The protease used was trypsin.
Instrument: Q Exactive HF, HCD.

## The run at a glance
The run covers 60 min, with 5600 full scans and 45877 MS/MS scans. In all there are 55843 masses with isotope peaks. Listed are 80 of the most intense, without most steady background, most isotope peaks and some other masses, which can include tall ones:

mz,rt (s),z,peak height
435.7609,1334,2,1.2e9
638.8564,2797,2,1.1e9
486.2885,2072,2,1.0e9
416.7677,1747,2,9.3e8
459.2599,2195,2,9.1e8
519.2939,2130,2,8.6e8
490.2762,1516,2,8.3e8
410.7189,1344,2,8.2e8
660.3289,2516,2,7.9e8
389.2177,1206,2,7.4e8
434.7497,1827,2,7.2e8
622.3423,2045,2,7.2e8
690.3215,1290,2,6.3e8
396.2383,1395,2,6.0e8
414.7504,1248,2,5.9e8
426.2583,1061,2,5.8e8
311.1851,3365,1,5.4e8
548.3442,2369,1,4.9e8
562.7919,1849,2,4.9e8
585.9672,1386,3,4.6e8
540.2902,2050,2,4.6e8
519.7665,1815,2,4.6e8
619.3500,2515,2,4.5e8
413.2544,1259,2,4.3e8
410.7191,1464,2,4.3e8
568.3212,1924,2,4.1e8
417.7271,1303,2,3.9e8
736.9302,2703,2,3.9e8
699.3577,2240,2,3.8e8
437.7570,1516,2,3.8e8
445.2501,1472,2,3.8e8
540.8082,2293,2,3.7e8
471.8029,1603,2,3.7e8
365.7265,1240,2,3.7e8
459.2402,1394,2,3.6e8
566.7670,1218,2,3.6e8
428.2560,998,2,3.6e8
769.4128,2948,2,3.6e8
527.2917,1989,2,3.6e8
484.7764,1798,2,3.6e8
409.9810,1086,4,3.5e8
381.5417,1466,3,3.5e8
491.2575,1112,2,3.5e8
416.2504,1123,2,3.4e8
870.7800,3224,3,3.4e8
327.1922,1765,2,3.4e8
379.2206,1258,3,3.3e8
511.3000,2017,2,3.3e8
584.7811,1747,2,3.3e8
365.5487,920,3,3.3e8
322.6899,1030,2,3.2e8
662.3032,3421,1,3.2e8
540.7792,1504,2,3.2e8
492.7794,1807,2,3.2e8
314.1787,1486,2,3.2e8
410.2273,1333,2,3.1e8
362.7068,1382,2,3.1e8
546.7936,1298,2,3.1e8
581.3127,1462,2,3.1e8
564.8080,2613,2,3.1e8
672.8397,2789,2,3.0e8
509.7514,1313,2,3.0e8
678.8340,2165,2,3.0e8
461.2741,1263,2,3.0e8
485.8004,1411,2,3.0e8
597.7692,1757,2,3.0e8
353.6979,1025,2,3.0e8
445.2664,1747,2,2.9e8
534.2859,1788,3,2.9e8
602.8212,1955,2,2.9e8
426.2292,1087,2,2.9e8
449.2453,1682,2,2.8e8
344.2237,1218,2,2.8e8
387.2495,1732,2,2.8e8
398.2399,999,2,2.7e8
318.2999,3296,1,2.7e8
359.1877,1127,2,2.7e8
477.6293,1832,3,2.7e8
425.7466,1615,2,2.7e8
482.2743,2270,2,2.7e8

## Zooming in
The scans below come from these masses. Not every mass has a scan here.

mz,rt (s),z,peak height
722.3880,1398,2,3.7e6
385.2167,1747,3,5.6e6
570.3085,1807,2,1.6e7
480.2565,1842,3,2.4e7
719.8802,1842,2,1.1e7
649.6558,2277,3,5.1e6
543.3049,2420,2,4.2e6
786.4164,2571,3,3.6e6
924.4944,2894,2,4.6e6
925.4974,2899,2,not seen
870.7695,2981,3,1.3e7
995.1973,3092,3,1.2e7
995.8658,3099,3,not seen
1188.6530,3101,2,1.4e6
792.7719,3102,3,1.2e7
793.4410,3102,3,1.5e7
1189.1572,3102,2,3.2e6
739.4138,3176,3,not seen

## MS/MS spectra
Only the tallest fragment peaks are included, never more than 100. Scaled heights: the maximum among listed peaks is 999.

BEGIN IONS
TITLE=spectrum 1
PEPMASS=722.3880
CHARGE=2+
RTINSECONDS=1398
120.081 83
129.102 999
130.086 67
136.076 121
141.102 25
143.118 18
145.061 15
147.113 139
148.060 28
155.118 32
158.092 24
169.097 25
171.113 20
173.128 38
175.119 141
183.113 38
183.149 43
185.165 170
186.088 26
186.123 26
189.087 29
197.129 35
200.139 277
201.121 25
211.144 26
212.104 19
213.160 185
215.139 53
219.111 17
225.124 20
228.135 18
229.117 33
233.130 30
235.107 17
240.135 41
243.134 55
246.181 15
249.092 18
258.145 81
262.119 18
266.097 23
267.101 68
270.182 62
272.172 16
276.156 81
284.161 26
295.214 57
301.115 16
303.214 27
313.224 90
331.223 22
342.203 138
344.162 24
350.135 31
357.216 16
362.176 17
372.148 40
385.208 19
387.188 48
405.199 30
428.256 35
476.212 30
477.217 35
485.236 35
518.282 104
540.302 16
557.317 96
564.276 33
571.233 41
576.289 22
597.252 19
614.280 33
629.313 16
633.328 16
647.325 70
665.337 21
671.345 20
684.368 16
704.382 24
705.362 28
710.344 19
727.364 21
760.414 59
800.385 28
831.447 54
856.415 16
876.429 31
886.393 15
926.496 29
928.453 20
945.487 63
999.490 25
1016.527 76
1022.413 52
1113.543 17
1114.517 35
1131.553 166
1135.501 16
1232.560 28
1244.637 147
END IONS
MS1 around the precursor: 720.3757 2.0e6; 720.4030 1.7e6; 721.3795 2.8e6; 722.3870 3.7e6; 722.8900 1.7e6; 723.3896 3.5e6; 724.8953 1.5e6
Peak assignments: 147.113: y1, 276.156: y2, 405.199: y3, 518.282: y4, 647.325: y5, 760.414: y6, 831.447: y7, 945.487: y8, 1016.527: y9, 1131.553: y10, 1244.637: y11, 200.139: b2, 313.224: b3, 428.256: b4, 684.368: b7, 926.496: b9, 129.102: y1-18, 130.086: y1-17, 258.145: y2-18, 387.188: y3-18, 629.313: y5-18, 1113.543: y10-18, 183.113: b2-17, 295.214: b3-18, 301.115: int DAN, 357.216: int KID
Peptide: AKIDANALELEEK [99%]

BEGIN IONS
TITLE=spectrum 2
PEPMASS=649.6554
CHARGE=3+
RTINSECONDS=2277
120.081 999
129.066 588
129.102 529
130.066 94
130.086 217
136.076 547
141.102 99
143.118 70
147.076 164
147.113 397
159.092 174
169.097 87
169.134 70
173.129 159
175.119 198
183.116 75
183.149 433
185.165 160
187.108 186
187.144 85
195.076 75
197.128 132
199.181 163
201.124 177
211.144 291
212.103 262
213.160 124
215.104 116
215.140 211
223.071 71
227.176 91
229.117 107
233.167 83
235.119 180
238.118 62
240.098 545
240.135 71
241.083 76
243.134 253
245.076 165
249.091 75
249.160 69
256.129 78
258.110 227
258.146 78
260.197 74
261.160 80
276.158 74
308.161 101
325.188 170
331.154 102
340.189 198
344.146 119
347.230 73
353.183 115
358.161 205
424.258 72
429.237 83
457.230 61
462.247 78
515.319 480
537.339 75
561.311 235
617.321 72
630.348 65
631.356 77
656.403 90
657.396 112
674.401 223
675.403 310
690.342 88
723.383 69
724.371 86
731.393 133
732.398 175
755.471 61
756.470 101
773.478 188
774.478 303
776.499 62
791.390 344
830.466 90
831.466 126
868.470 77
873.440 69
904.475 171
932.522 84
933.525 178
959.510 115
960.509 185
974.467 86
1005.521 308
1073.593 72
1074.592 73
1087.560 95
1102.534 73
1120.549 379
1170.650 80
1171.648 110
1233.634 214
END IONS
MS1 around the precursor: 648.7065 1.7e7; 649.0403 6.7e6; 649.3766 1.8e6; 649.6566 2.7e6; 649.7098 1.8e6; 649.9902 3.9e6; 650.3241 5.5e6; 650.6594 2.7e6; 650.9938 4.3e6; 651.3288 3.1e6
Peak assignments: 147.113: y1, 276.158: y2, 690.342: y5, 791.390: y6, 904.475: y7, 1005.521: y8, 1120.549: y9, 1233.634: y10, 617.321: y10^2, 724.371: y12^2, 258.110: b2, 129.102: y1-18, 130.086: y1-17, 258.146: y2-18, 130.066: y2-17^2, 1102.534: y9-18, 240.098: b2-18, 241.083: b2-17, 353.183: b3-18, 344.146: int EDV, 358.161: int LED, 429.237: int VLDT, 457.230: int LEDV
Peptide: EQLEDVLDTLTEREEK [99%]

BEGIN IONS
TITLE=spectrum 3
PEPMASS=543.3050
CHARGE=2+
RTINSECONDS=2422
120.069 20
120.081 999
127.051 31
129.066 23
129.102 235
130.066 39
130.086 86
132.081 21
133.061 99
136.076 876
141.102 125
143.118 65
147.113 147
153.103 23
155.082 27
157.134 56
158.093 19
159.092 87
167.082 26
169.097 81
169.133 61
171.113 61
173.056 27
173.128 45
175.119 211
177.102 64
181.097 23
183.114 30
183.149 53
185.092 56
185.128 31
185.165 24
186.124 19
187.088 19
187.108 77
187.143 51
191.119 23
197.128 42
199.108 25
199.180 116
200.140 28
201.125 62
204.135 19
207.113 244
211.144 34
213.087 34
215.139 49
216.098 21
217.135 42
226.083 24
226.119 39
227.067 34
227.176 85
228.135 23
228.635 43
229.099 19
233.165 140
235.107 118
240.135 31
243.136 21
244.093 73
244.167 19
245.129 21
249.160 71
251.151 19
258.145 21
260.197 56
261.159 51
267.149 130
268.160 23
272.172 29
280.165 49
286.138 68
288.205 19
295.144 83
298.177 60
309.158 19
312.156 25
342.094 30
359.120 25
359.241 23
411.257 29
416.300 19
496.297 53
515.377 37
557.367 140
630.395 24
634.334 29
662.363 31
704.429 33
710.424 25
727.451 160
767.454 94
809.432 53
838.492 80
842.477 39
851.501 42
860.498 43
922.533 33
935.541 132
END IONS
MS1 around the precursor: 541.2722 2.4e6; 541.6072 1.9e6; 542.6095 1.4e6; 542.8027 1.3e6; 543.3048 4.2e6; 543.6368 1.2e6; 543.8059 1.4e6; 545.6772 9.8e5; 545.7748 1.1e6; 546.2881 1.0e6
Peak assignments: 147.113: y1, 260.197: y2, 557.367: y5, 704.429: y6, 851.501: y7, 922.533: y8, 235.107: b2, 129.102: y1-18, 130.086: y1-17, 207.113: a2, 280.165: int PSI-18, 298.177: int PSI, 411.257: int PSII, 120.081: F immonium, 136.076: Y immonium
Peptide: YAFFPSIIK [85%]; or other [15%]

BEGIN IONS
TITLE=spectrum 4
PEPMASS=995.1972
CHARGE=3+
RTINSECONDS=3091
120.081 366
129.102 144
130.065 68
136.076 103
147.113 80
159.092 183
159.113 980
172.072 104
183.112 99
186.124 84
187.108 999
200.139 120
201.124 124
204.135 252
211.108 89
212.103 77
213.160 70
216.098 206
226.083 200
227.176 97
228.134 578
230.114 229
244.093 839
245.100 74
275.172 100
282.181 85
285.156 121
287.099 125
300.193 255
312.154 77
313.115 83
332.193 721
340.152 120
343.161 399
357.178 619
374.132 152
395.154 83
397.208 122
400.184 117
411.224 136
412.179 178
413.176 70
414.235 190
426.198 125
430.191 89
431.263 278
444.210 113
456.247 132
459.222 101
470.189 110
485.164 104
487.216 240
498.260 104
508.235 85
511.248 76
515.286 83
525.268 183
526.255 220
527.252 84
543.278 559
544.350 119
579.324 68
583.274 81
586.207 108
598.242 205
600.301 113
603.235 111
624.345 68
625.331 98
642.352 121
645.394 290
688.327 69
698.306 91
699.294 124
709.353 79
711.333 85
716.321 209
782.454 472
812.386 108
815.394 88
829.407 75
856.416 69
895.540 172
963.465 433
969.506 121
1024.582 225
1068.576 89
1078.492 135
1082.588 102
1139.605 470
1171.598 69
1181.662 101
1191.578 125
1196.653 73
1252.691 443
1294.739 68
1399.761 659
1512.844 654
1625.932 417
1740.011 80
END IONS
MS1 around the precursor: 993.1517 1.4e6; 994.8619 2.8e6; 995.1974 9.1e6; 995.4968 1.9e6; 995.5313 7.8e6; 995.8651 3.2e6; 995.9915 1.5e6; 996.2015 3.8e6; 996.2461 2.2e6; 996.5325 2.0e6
Peak assignments: 147.113: y1, 204.135: y2, 275.172: y3, 332.193: y4, 431.263: y5, 544.350: y6, 645.394: y7, 782.454: y8, 895.540: y9, 1024.582: y10, 1139.605: y11, 1252.691: y12, 1399.761: y13, 1512.844: y14, 1625.932: y15, 187.108: b2, 300.193: b3, 414.235: b4, 543.278: b5, 642.352: b6, 129.102: y1-18, 186.124: y2-18, 282.181: b3-18, 397.208: b4-17, 525.268: b5-18, 526.255: b5-17, 159.113: a2, 515.286: a5, 172.072: int GN, 183.112: int VT-18, 200.139: int IN-28, 201.124: int VT, 212.103: int TQ-18, 213.160: int VI, 216.098: int QS, 226.083: int NE-18, 227.176: int II, 228.134: int IN, 230.114: int TQ, 244.093: int NE, 285.156: int GNI, 287.099: int DGN, 343.161: int NEV, 357.178: int INE, 374.132: int SDGN, 400.184: int DGNI, 444.210: int NEVT, 456.247: int VINE, 120.081: F immonium
Peptide: SVINEVTQSDGNIILFIDEIHTLVGAGK isolated at M+1 [95%]

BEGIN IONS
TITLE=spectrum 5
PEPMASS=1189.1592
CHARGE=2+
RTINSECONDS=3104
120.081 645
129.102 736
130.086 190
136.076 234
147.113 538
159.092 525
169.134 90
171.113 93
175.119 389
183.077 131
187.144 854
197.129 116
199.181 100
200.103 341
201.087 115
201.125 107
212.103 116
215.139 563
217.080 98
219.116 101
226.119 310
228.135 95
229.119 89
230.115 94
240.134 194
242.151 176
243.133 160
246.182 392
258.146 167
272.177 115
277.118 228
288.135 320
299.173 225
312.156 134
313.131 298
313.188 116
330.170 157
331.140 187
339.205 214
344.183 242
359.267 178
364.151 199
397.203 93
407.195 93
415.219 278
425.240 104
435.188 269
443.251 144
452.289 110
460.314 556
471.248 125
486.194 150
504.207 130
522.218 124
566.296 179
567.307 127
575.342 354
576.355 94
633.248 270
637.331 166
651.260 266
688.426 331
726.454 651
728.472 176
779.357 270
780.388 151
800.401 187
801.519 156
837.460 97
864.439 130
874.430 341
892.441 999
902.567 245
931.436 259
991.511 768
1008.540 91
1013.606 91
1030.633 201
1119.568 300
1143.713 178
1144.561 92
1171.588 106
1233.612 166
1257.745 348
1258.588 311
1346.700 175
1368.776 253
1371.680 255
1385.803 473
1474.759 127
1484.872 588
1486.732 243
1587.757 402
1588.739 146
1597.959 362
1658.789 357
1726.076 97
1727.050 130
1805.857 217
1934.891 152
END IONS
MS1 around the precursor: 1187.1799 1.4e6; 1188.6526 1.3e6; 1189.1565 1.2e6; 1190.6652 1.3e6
Peak assignments: 147.113: y1, 246.182: y2, 359.267: y3, 460.314: y4, 575.342: y5, 688.426: y6, 801.519: y7, 902.567: y8, 1143.713: y10, 1257.745: y11, 1385.803: y12, 1484.872: y13, 1597.959: y14, 435.188: b4, 522.218: b5, 651.260: b6, 779.357: b7, 892.441: b8, 991.511: b9, 1119.568: b10, 1233.612: b11, 1346.700: b12, 1474.759: b13, 129.102: y1-18, 130.086: y1-17, 1368.776: y12-17, 288.135: b3-18, 504.207: b5-18, 633.248: b6-18, 874.430: b8-18, 407.195: a4, 187.144: int TL-28, 197.129: int TL-18, 201.125: int LD-28, 212.103: int QT-18, 215.139: int TL, 217.080: int ES, 228.135: int VQ, 229.119: int LD, 230.115: int QT, 240.134: int EK-18, 242.151: int LQ, 258.146: int EK, 277.118: int FE, 312.156: int LDT-18, 330.170: int LDT, 364.151: int SFE, 443.251: int TLLD, 120.081: F immonium
Peptide: ASFESEKLVQNLQTLLDTLVK isolated at M+1 [99%]

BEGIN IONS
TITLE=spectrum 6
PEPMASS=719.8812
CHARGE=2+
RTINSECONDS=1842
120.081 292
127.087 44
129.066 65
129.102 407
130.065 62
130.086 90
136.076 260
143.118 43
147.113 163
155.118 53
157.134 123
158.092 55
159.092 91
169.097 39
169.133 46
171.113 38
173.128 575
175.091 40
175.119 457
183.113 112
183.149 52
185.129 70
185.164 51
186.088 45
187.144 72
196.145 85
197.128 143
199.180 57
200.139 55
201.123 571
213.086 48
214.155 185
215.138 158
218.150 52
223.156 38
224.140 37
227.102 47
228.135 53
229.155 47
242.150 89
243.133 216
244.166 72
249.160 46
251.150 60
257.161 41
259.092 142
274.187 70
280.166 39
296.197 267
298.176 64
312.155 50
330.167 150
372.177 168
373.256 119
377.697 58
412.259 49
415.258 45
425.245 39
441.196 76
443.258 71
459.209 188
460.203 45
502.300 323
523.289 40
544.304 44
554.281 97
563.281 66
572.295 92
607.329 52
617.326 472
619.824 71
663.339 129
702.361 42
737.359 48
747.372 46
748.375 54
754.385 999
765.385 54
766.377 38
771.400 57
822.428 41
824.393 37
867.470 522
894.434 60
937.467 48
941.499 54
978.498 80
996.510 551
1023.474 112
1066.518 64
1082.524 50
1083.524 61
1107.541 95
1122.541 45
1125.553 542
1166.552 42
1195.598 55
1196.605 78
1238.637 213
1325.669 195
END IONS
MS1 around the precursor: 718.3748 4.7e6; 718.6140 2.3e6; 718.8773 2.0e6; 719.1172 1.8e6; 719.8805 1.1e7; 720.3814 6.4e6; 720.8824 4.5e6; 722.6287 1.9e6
Peak assignments: 175.119: y1, 274.187: y2, 373.256: y3, 502.300: y4, 617.326: y5, 754.385: y6, 377.697: y6^2, 867.470: y7, 996.510: y8, 1125.553: y9, 563.281: y9^2, 1238.637: y10, 619.824: y10^2, 1325.669: y11, 663.339: y11^2, 201.123: b2, 572.295: b5, 937.467: b8, 158.092: y1-17, 257.161: y2-17, 737.359: y6-17, 978.498: y8-18, 1107.541: y9-18, 183.113: b2-18, 296.197: b3-18, 554.281: b5-18, 173.128: a2, 215.138: int LE-28, 223.156: int LH-28, 243.133: int LE, 251.150: int LH, 259.092: int EE, 312.155: int SLE-18, 330.167: int SLE, 372.177: int LEE, 459.209: int SLEE
Peptide: ISLEELHDEVVR [99%]

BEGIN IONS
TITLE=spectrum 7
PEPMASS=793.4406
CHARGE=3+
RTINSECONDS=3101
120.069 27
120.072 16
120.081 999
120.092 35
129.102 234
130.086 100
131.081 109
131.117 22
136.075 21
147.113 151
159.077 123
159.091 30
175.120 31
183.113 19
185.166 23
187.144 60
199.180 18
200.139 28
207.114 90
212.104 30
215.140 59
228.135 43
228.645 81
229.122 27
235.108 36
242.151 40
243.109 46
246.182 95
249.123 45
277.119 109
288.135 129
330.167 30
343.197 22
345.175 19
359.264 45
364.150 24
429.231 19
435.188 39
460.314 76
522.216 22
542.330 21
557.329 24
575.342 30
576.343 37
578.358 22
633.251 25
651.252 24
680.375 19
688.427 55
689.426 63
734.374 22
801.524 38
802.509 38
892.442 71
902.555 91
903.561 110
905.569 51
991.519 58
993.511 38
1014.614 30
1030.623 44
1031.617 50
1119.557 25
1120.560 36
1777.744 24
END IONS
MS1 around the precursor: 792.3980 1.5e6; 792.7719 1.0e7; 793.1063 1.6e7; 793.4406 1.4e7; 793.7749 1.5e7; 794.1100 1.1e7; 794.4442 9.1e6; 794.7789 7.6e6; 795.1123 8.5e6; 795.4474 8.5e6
Peak assignments: 147.113: y1, 246.182: y2, 359.264: y3, 460.314: y4, 575.342: y5, 688.427: y6, 801.524: y7, 902.555: y8, 1030.623: y9, 159.077: b2, 435.188: b4, 522.216: b5, 651.252: b6, 892.442: b8, 991.519: b9, 1119.557: b10, 129.102: y1-18, 130.086: y1-17, 557.329: y5-18, 288.135: b3-18, 633.251: b6-18, 131.081: a2, 187.144: int TL-28, 200.139: int VQ-28, 207.114: int SF-28, 215.140: int TL, 228.135: int VQ, 235.108: int SF, 242.151: int LQ, 243.109: int QN, 249.123: int FE-28, 277.119: int FE, 330.167: int LDT, 343.197: int LQT, 345.175: int SEK, 364.150: int SFE, 120.081: F immonium, 576.343: y5+i, 689.426: y6+i, 903.561: y8+i, 1031.617: y9+i, 1120.560: b10+i
Peptide: ASFESEKLVQNLQTLLDTLVK isolated at M+2 [98%]

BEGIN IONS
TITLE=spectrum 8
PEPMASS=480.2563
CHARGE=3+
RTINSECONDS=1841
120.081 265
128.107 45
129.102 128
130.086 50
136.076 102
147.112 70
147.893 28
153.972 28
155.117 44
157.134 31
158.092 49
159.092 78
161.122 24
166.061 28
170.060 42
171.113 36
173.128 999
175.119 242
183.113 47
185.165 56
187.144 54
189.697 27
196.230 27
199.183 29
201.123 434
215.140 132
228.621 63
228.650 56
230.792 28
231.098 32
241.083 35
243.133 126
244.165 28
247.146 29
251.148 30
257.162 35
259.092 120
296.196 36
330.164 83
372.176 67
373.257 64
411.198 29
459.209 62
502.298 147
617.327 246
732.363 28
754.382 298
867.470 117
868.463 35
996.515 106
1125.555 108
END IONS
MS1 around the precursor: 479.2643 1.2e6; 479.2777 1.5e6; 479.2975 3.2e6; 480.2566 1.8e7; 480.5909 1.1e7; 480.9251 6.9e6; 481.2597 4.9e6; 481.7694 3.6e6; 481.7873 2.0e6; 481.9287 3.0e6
The same neutral mass as scan 6, in a different charge state and at about the same time. The peaks in common include scan 6's y1, y3, y4, y5, y6, y7, y8 and y9.
Peak assignments: 175.119: y1, 373.257: y3, 502.298: y4, 617.327: y5, 754.382: y6, 867.470: y7, 996.515: y8, 1125.555: y9, 201.123: b2, 158.092: y1-17, 257.162: y2-17, 183.113: b2-18, 296.196: b3-18, 173.128: a2, 215.140: int LE-28, 231.098: int EE-28, 241.083: int EE-18, 243.133: int LE, 259.092: int EE, 330.164: int SLE, 372.176: int LEE, 459.209: int SLEE
Peptide: ISLEELHDEVVR [99%]

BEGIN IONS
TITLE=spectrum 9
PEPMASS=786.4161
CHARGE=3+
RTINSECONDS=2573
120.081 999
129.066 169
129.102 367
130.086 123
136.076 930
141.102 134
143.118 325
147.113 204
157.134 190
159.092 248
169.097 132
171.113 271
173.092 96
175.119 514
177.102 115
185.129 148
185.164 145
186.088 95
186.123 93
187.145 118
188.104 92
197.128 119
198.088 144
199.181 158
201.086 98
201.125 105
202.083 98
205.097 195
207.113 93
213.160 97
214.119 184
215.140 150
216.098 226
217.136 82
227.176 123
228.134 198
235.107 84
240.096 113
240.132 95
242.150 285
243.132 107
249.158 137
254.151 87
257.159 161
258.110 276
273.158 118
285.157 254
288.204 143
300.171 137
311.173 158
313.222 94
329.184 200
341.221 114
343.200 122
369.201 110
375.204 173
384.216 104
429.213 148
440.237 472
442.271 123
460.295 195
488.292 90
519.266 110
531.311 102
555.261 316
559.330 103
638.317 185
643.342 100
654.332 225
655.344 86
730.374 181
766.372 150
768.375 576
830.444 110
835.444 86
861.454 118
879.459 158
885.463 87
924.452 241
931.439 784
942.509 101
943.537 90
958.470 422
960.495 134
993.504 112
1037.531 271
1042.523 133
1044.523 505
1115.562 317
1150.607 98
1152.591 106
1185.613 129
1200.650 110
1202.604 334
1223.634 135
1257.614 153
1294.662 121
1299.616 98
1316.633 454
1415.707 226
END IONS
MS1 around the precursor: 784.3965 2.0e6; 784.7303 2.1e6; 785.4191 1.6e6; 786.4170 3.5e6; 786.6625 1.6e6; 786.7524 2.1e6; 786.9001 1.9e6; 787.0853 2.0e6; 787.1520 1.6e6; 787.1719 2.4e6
Peak assignments: 175.119: y1, 369.201: y3, 440.237: y4, 555.261: y5, 654.332: y6, 768.375: y7, 931.439: y8, 1044.523: y9, 1115.562: y10, 1202.604: y11, 1316.633: y12, 1415.707: y13, 205.097: b2, 375.204: b4, 488.292: b5, 559.330: b6, 1299.616: y12-17, 300.171: b3-18, 177.102: a2, 460.295: a5, 186.088: int AGG, 214.119: int GGV, 228.134: int GLG, 242.150: int GLA, 285.157: int VAGG, 341.221: int GLGL, 120.081: F immonium, 136.076: Y immonium
Peptide: FGLGLAVAGGVVNSALYNVDAGHR [99%]

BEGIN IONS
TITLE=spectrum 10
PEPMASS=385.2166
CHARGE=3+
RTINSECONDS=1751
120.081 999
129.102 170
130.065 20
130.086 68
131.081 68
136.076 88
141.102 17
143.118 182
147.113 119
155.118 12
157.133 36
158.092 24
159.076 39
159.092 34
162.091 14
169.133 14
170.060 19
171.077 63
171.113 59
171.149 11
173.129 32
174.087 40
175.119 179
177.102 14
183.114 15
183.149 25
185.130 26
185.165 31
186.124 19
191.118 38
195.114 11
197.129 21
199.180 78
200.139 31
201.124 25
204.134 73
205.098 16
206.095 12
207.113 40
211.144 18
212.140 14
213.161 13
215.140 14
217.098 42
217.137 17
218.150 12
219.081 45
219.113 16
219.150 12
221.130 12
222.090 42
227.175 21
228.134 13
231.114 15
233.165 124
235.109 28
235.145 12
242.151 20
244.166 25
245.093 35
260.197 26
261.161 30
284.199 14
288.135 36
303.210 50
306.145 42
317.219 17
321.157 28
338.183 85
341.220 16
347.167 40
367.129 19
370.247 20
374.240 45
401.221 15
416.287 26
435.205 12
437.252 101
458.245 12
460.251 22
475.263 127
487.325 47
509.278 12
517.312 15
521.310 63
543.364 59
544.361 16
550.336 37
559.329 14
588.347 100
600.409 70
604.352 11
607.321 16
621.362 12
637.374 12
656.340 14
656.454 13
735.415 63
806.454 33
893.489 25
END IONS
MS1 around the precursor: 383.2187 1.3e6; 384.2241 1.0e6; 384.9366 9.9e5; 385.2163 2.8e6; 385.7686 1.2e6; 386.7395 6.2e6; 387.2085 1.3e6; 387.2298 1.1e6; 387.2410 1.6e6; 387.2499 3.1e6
Peak assignments: 147.113: y1, 303.210: y2, 475.263: y4, 588.347: y5, 735.415: y6, 806.454: y7, 893.489: y8, 261.161: b2, 129.102: y1-18, 130.086: y1-17, 401.221: b4-18, 233.165: a2, 288.135: int FSA-18, 306.145: int FSA, 120.081: F immonium
Peptide: LFSAFLGDRK [99%]

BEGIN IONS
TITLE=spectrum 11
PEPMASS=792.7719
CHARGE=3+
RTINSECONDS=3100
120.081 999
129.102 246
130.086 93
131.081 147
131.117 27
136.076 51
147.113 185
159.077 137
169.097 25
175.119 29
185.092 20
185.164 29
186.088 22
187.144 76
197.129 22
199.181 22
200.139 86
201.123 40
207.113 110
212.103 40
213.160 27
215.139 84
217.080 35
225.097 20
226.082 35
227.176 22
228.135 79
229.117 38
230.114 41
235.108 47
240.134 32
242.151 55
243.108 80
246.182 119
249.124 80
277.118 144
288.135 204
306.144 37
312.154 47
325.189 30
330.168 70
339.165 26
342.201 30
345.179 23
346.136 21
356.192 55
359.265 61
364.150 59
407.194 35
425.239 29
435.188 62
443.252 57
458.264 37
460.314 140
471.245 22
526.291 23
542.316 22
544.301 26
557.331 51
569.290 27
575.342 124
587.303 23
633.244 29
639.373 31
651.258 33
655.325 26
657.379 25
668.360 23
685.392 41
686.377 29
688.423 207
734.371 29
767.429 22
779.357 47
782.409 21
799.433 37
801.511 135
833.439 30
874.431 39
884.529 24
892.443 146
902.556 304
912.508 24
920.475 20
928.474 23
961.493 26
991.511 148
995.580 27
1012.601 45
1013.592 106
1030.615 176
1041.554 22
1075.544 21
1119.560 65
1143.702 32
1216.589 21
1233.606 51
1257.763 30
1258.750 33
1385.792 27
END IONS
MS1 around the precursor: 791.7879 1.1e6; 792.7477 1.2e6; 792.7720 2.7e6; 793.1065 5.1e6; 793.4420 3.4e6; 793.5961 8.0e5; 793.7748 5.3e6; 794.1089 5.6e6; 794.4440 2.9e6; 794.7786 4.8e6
Peak assignments: 147.113: y1, 246.182: y2, 359.265: y3, 460.314: y4, 575.342: y5, 688.423: y6, 801.511: y7, 902.556: y8, 1030.615: y9, 1143.702: y10, 1385.792: y12, 159.077: b2, 306.144: b3, 435.188: b4, 651.258: b6, 779.357: b7, 892.443: b8, 991.511: b9, 1119.560: b10, 1233.606: b11, 129.102: y1-18, 130.086: y1-17, 557.331: y5-18, 1012.601: y9-18, 1013.592: y9-17, 288.135: b3-18, 874.431: b8-18, 1216.589: b11-17, 131.081: a2, 407.194: a4, 185.164: int LV-28, 187.144: int TL-28, 197.129: int TL-18, 199.181: int LL-28, 200.139: int VQ-28, 201.123: int LD-28, 207.113: int SF-28, 212.103: int QT-18, 213.160: int LV, 215.139: int TL, 217.080: int ES, 227.176: int LL, 228.135: int VQ, 229.117: int LD, 230.114: int QT, 235.108: int SF, 242.151: int LQ, 243.108: int QN, 249.124: int FE-28, 277.118: int FE, 312.154: int LDT-18, 330.168: int LDT, 342.201: int LLD, 345.179: int SEK, 356.192: int QNL, 364.150: int SFE, 443.252: int TLLD, 458.264: int SEKL, 120.081: F immonium
Peptide: ASFESEKLVQNLQTLLDTLVK [99%]

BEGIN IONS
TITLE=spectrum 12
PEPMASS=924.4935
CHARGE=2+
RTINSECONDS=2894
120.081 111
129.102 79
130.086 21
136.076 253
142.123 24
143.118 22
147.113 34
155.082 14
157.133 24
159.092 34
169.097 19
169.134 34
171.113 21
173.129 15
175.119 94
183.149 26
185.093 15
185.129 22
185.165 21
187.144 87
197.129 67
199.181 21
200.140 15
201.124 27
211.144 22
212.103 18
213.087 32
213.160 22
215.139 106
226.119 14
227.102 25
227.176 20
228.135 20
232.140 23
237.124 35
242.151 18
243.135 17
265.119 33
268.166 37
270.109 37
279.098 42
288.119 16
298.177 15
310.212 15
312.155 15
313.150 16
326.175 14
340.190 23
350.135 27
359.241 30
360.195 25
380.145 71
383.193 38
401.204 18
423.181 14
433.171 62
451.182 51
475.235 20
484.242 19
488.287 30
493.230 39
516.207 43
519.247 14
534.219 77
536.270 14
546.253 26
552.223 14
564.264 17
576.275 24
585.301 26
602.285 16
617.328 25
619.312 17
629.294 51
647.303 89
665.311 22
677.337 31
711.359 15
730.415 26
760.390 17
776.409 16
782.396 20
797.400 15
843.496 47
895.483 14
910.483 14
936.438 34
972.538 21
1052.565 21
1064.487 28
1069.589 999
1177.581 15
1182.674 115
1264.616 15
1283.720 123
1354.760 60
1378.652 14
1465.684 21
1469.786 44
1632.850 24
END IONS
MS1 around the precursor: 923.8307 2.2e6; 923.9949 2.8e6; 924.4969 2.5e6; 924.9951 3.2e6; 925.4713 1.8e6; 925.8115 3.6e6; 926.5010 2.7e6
Peak assignments: 175.119: y1, 359.241: y3, 488.287: y4, 617.328: y5, 730.415: y6, 843.496: y7, 972.538: y8, 1069.589: y9, 1182.674: y10, 1283.720: y11, 1354.760: y12, 1469.786: y13, 1632.850: y14, 215.139: b2, 493.230: b4, 564.264: b5, 665.311: b6, 1052.565: y9-17, 197.129: b2-18, 360.195: b3-18, 546.253: b5-18, 647.303: b6-18, 760.390: b7-18, 187.144: a2, 536.270: a5, 157.133: int AI-28, 183.149: int IP-28, 185.129: int AI, 199.181: int LL-28, 211.144: int IP, 227.102: int PE, 227.176: int LL, 237.124: int TY-28, 243.135: int EL, 265.119: int TY, 270.109: int DAT-18, 279.098: int YD, 288.119: int DAT, 340.190: int IPE, 350.135: int YDA, 380.145: int TYD, 401.204: int DATI, 451.182: int TYDA, 711.359: int PELLEE, 136.076: Y immonium
Peptide: ITYDATIPELLEEAIR isolated at M+1 [99%]

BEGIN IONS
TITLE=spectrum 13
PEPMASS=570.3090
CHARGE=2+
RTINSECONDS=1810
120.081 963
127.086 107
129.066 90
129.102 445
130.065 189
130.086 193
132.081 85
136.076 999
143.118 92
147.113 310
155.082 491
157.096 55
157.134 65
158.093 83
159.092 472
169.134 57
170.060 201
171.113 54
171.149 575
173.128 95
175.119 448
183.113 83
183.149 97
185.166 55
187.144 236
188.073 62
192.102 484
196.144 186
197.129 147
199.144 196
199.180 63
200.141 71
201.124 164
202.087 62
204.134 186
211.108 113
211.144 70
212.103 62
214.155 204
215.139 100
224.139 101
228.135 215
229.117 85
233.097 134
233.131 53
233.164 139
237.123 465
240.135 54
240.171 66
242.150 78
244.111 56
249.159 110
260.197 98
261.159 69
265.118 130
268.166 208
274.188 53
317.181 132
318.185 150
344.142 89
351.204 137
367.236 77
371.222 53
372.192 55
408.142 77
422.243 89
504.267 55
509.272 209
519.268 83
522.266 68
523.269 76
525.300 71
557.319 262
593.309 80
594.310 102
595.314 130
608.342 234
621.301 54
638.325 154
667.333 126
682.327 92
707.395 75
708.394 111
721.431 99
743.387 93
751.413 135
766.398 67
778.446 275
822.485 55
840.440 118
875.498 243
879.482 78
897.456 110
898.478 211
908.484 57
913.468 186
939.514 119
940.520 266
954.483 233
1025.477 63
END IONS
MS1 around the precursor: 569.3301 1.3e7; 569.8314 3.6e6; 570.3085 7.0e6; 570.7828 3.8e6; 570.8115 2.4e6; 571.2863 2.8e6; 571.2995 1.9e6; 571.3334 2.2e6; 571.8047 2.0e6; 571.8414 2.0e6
Peak assignments: 147.113: y1, 204.134: y2, 351.204: y3, 422.243: y4, 509.272: y5, 608.342: y6, 721.431: y7, 778.446: y8, 875.498: y9, 265.118: b2, 129.102: y1-18, 130.086: y1-17, 237.123: a2, 268.166: int PGI, 367.236: int PGIV, 525.300: int PGIVSA, 120.081: F immonium, 136.076: Y immonium
Peptide: YTPGIVSAFGK [99%]
Probable co-eluting peptide: WGGPGEPWVR [z=2] - 175.119: y1, 274.188: y2, 557.319: y4, 743.387: y6, 840.440: y7, 897.456: y8, 954.483: y9

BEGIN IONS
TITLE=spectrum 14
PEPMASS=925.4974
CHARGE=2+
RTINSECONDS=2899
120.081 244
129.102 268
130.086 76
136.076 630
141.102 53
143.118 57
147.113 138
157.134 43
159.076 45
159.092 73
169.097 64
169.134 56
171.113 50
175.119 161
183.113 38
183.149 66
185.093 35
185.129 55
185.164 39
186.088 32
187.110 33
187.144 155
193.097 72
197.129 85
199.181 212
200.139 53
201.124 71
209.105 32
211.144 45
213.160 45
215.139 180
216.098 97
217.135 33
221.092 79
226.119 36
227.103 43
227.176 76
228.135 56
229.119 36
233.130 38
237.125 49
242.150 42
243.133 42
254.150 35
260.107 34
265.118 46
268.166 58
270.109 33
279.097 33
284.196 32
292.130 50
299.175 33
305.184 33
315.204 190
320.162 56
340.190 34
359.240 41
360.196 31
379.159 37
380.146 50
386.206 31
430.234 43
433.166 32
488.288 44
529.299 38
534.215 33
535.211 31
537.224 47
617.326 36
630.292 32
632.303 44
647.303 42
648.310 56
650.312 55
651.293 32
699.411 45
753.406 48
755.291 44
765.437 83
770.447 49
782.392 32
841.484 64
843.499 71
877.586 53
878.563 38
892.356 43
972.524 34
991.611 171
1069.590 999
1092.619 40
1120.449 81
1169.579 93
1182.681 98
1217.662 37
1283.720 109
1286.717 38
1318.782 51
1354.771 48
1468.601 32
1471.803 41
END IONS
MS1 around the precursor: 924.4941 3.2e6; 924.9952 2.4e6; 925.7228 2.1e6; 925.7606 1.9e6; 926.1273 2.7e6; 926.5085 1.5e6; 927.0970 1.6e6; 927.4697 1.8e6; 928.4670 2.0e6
Peak assignments: 175.119: y1, 359.240: y3, 488.288: y4, 617.326: y5, 843.499: y7, 972.524: y8, 1069.590: y9, 1182.681: y10, 1283.720: y11, 1354.771: y12, 215.139: b2, 197.129: b2-18, 360.196: b3-18, 647.303: b6-18, 187.144: a2, 380.146: int TYD, 136.076: Y immonium, 648.310: b6-18+i
Peptide: ITYDATIPELLEEAIR isolated at M+3 [99%]

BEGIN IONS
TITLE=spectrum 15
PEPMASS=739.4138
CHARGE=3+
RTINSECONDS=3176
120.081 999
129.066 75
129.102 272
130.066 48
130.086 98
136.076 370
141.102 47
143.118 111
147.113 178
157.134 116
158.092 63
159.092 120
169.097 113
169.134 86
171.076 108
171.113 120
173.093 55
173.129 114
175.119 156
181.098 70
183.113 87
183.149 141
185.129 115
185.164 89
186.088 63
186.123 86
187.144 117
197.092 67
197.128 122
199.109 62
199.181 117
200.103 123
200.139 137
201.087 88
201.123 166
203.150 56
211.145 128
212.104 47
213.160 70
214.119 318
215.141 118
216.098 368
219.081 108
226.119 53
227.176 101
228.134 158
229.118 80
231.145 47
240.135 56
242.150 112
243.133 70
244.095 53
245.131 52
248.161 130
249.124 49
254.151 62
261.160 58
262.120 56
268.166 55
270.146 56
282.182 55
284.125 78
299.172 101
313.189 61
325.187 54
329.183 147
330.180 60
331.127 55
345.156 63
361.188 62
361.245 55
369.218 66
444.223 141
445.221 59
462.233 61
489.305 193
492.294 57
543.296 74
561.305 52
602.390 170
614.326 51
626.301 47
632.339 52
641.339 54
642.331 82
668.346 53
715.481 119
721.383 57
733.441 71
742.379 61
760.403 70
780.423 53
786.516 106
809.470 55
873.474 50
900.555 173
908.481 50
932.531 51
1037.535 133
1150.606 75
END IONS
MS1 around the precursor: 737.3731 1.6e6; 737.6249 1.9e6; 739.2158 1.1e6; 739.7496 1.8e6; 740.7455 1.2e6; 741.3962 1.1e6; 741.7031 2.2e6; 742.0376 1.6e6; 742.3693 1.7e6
Peak assignments: no ion series assigned
Peptide: no confident match

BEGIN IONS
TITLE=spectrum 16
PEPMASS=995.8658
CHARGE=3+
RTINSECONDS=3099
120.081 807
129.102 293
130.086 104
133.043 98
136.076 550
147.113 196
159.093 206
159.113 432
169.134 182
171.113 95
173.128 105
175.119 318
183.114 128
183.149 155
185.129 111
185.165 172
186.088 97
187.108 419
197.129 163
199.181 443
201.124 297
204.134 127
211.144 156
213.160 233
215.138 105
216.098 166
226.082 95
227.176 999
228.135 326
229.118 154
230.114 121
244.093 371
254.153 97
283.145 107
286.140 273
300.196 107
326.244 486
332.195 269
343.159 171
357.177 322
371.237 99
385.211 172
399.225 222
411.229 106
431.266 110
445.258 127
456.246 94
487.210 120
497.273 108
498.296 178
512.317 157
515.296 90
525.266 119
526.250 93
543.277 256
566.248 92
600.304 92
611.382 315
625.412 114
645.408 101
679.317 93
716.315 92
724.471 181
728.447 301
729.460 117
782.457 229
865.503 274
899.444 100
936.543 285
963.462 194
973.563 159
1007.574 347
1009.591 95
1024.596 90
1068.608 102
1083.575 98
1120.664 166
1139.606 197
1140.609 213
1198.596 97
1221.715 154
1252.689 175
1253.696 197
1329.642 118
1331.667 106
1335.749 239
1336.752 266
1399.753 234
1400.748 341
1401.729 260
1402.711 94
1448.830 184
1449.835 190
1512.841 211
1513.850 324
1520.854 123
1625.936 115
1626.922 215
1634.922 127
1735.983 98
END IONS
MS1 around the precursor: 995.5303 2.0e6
Peak assignments: 147.113: y1, 204.134: y2, 332.195: y4, 431.266: y5, 782.457: y8, 1024.596: y10, 1139.606: y11, 1252.689: y12, 1399.753: y13, 1512.841: y14, 1625.936: y15, 187.108: b2, 300.196: b3, 543.277: b5, 129.102: y1-18, 130.086: y1-17, 525.266: b5-18, 526.250: b5-17, 159.113: a2, 186.088: int GAG, 228.135: int VGA, 343.159: int NEV, 357.177: int INE, 456.246: int VINE, 120.081: F immonium, 1140.609: y11+i, 1253.696: y12+i, 1400.748: y13+i, 1513.850: y14+i
Peptide: SVINEVTQSDGNIILFIDEIHTLVGAGK isolated at M+3 [95%]

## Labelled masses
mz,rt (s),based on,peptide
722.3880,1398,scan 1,AKIDANALELEEK
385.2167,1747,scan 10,LFSAFLGDRK
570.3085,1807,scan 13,YTPGIVSAFGK
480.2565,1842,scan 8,ISLEELHDEVVR
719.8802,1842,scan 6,ISLEELHDEVVR
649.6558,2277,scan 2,EQLEDVLDTLTEREEK
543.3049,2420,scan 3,YAFFPSIIK
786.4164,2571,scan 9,FGLGLAVAGGVVNSALYNVDAGHR
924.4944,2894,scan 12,ITYDATIPELLEEAIR isolated at M+1
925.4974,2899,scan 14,ITYDATIPELLEEAIR isolated at M+3
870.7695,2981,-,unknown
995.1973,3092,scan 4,SVINEVTQSDGNIILFIDEIHTLVGAGK isolated at M+1
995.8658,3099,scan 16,SVINEVTQSDGNIILFIDEIHTLVGAGK isolated at M+3
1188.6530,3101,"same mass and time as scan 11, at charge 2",ASFESEKLVQNLQTLLDTLVK
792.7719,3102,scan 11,ASFESEKLVQNLQTLLDTLVK
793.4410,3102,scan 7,ASFESEKLVQNLQTLLDTLVK isolated at M+2
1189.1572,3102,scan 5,ASFESEKLVQNLQTLLDTLVK isolated at M+1
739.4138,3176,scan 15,unknown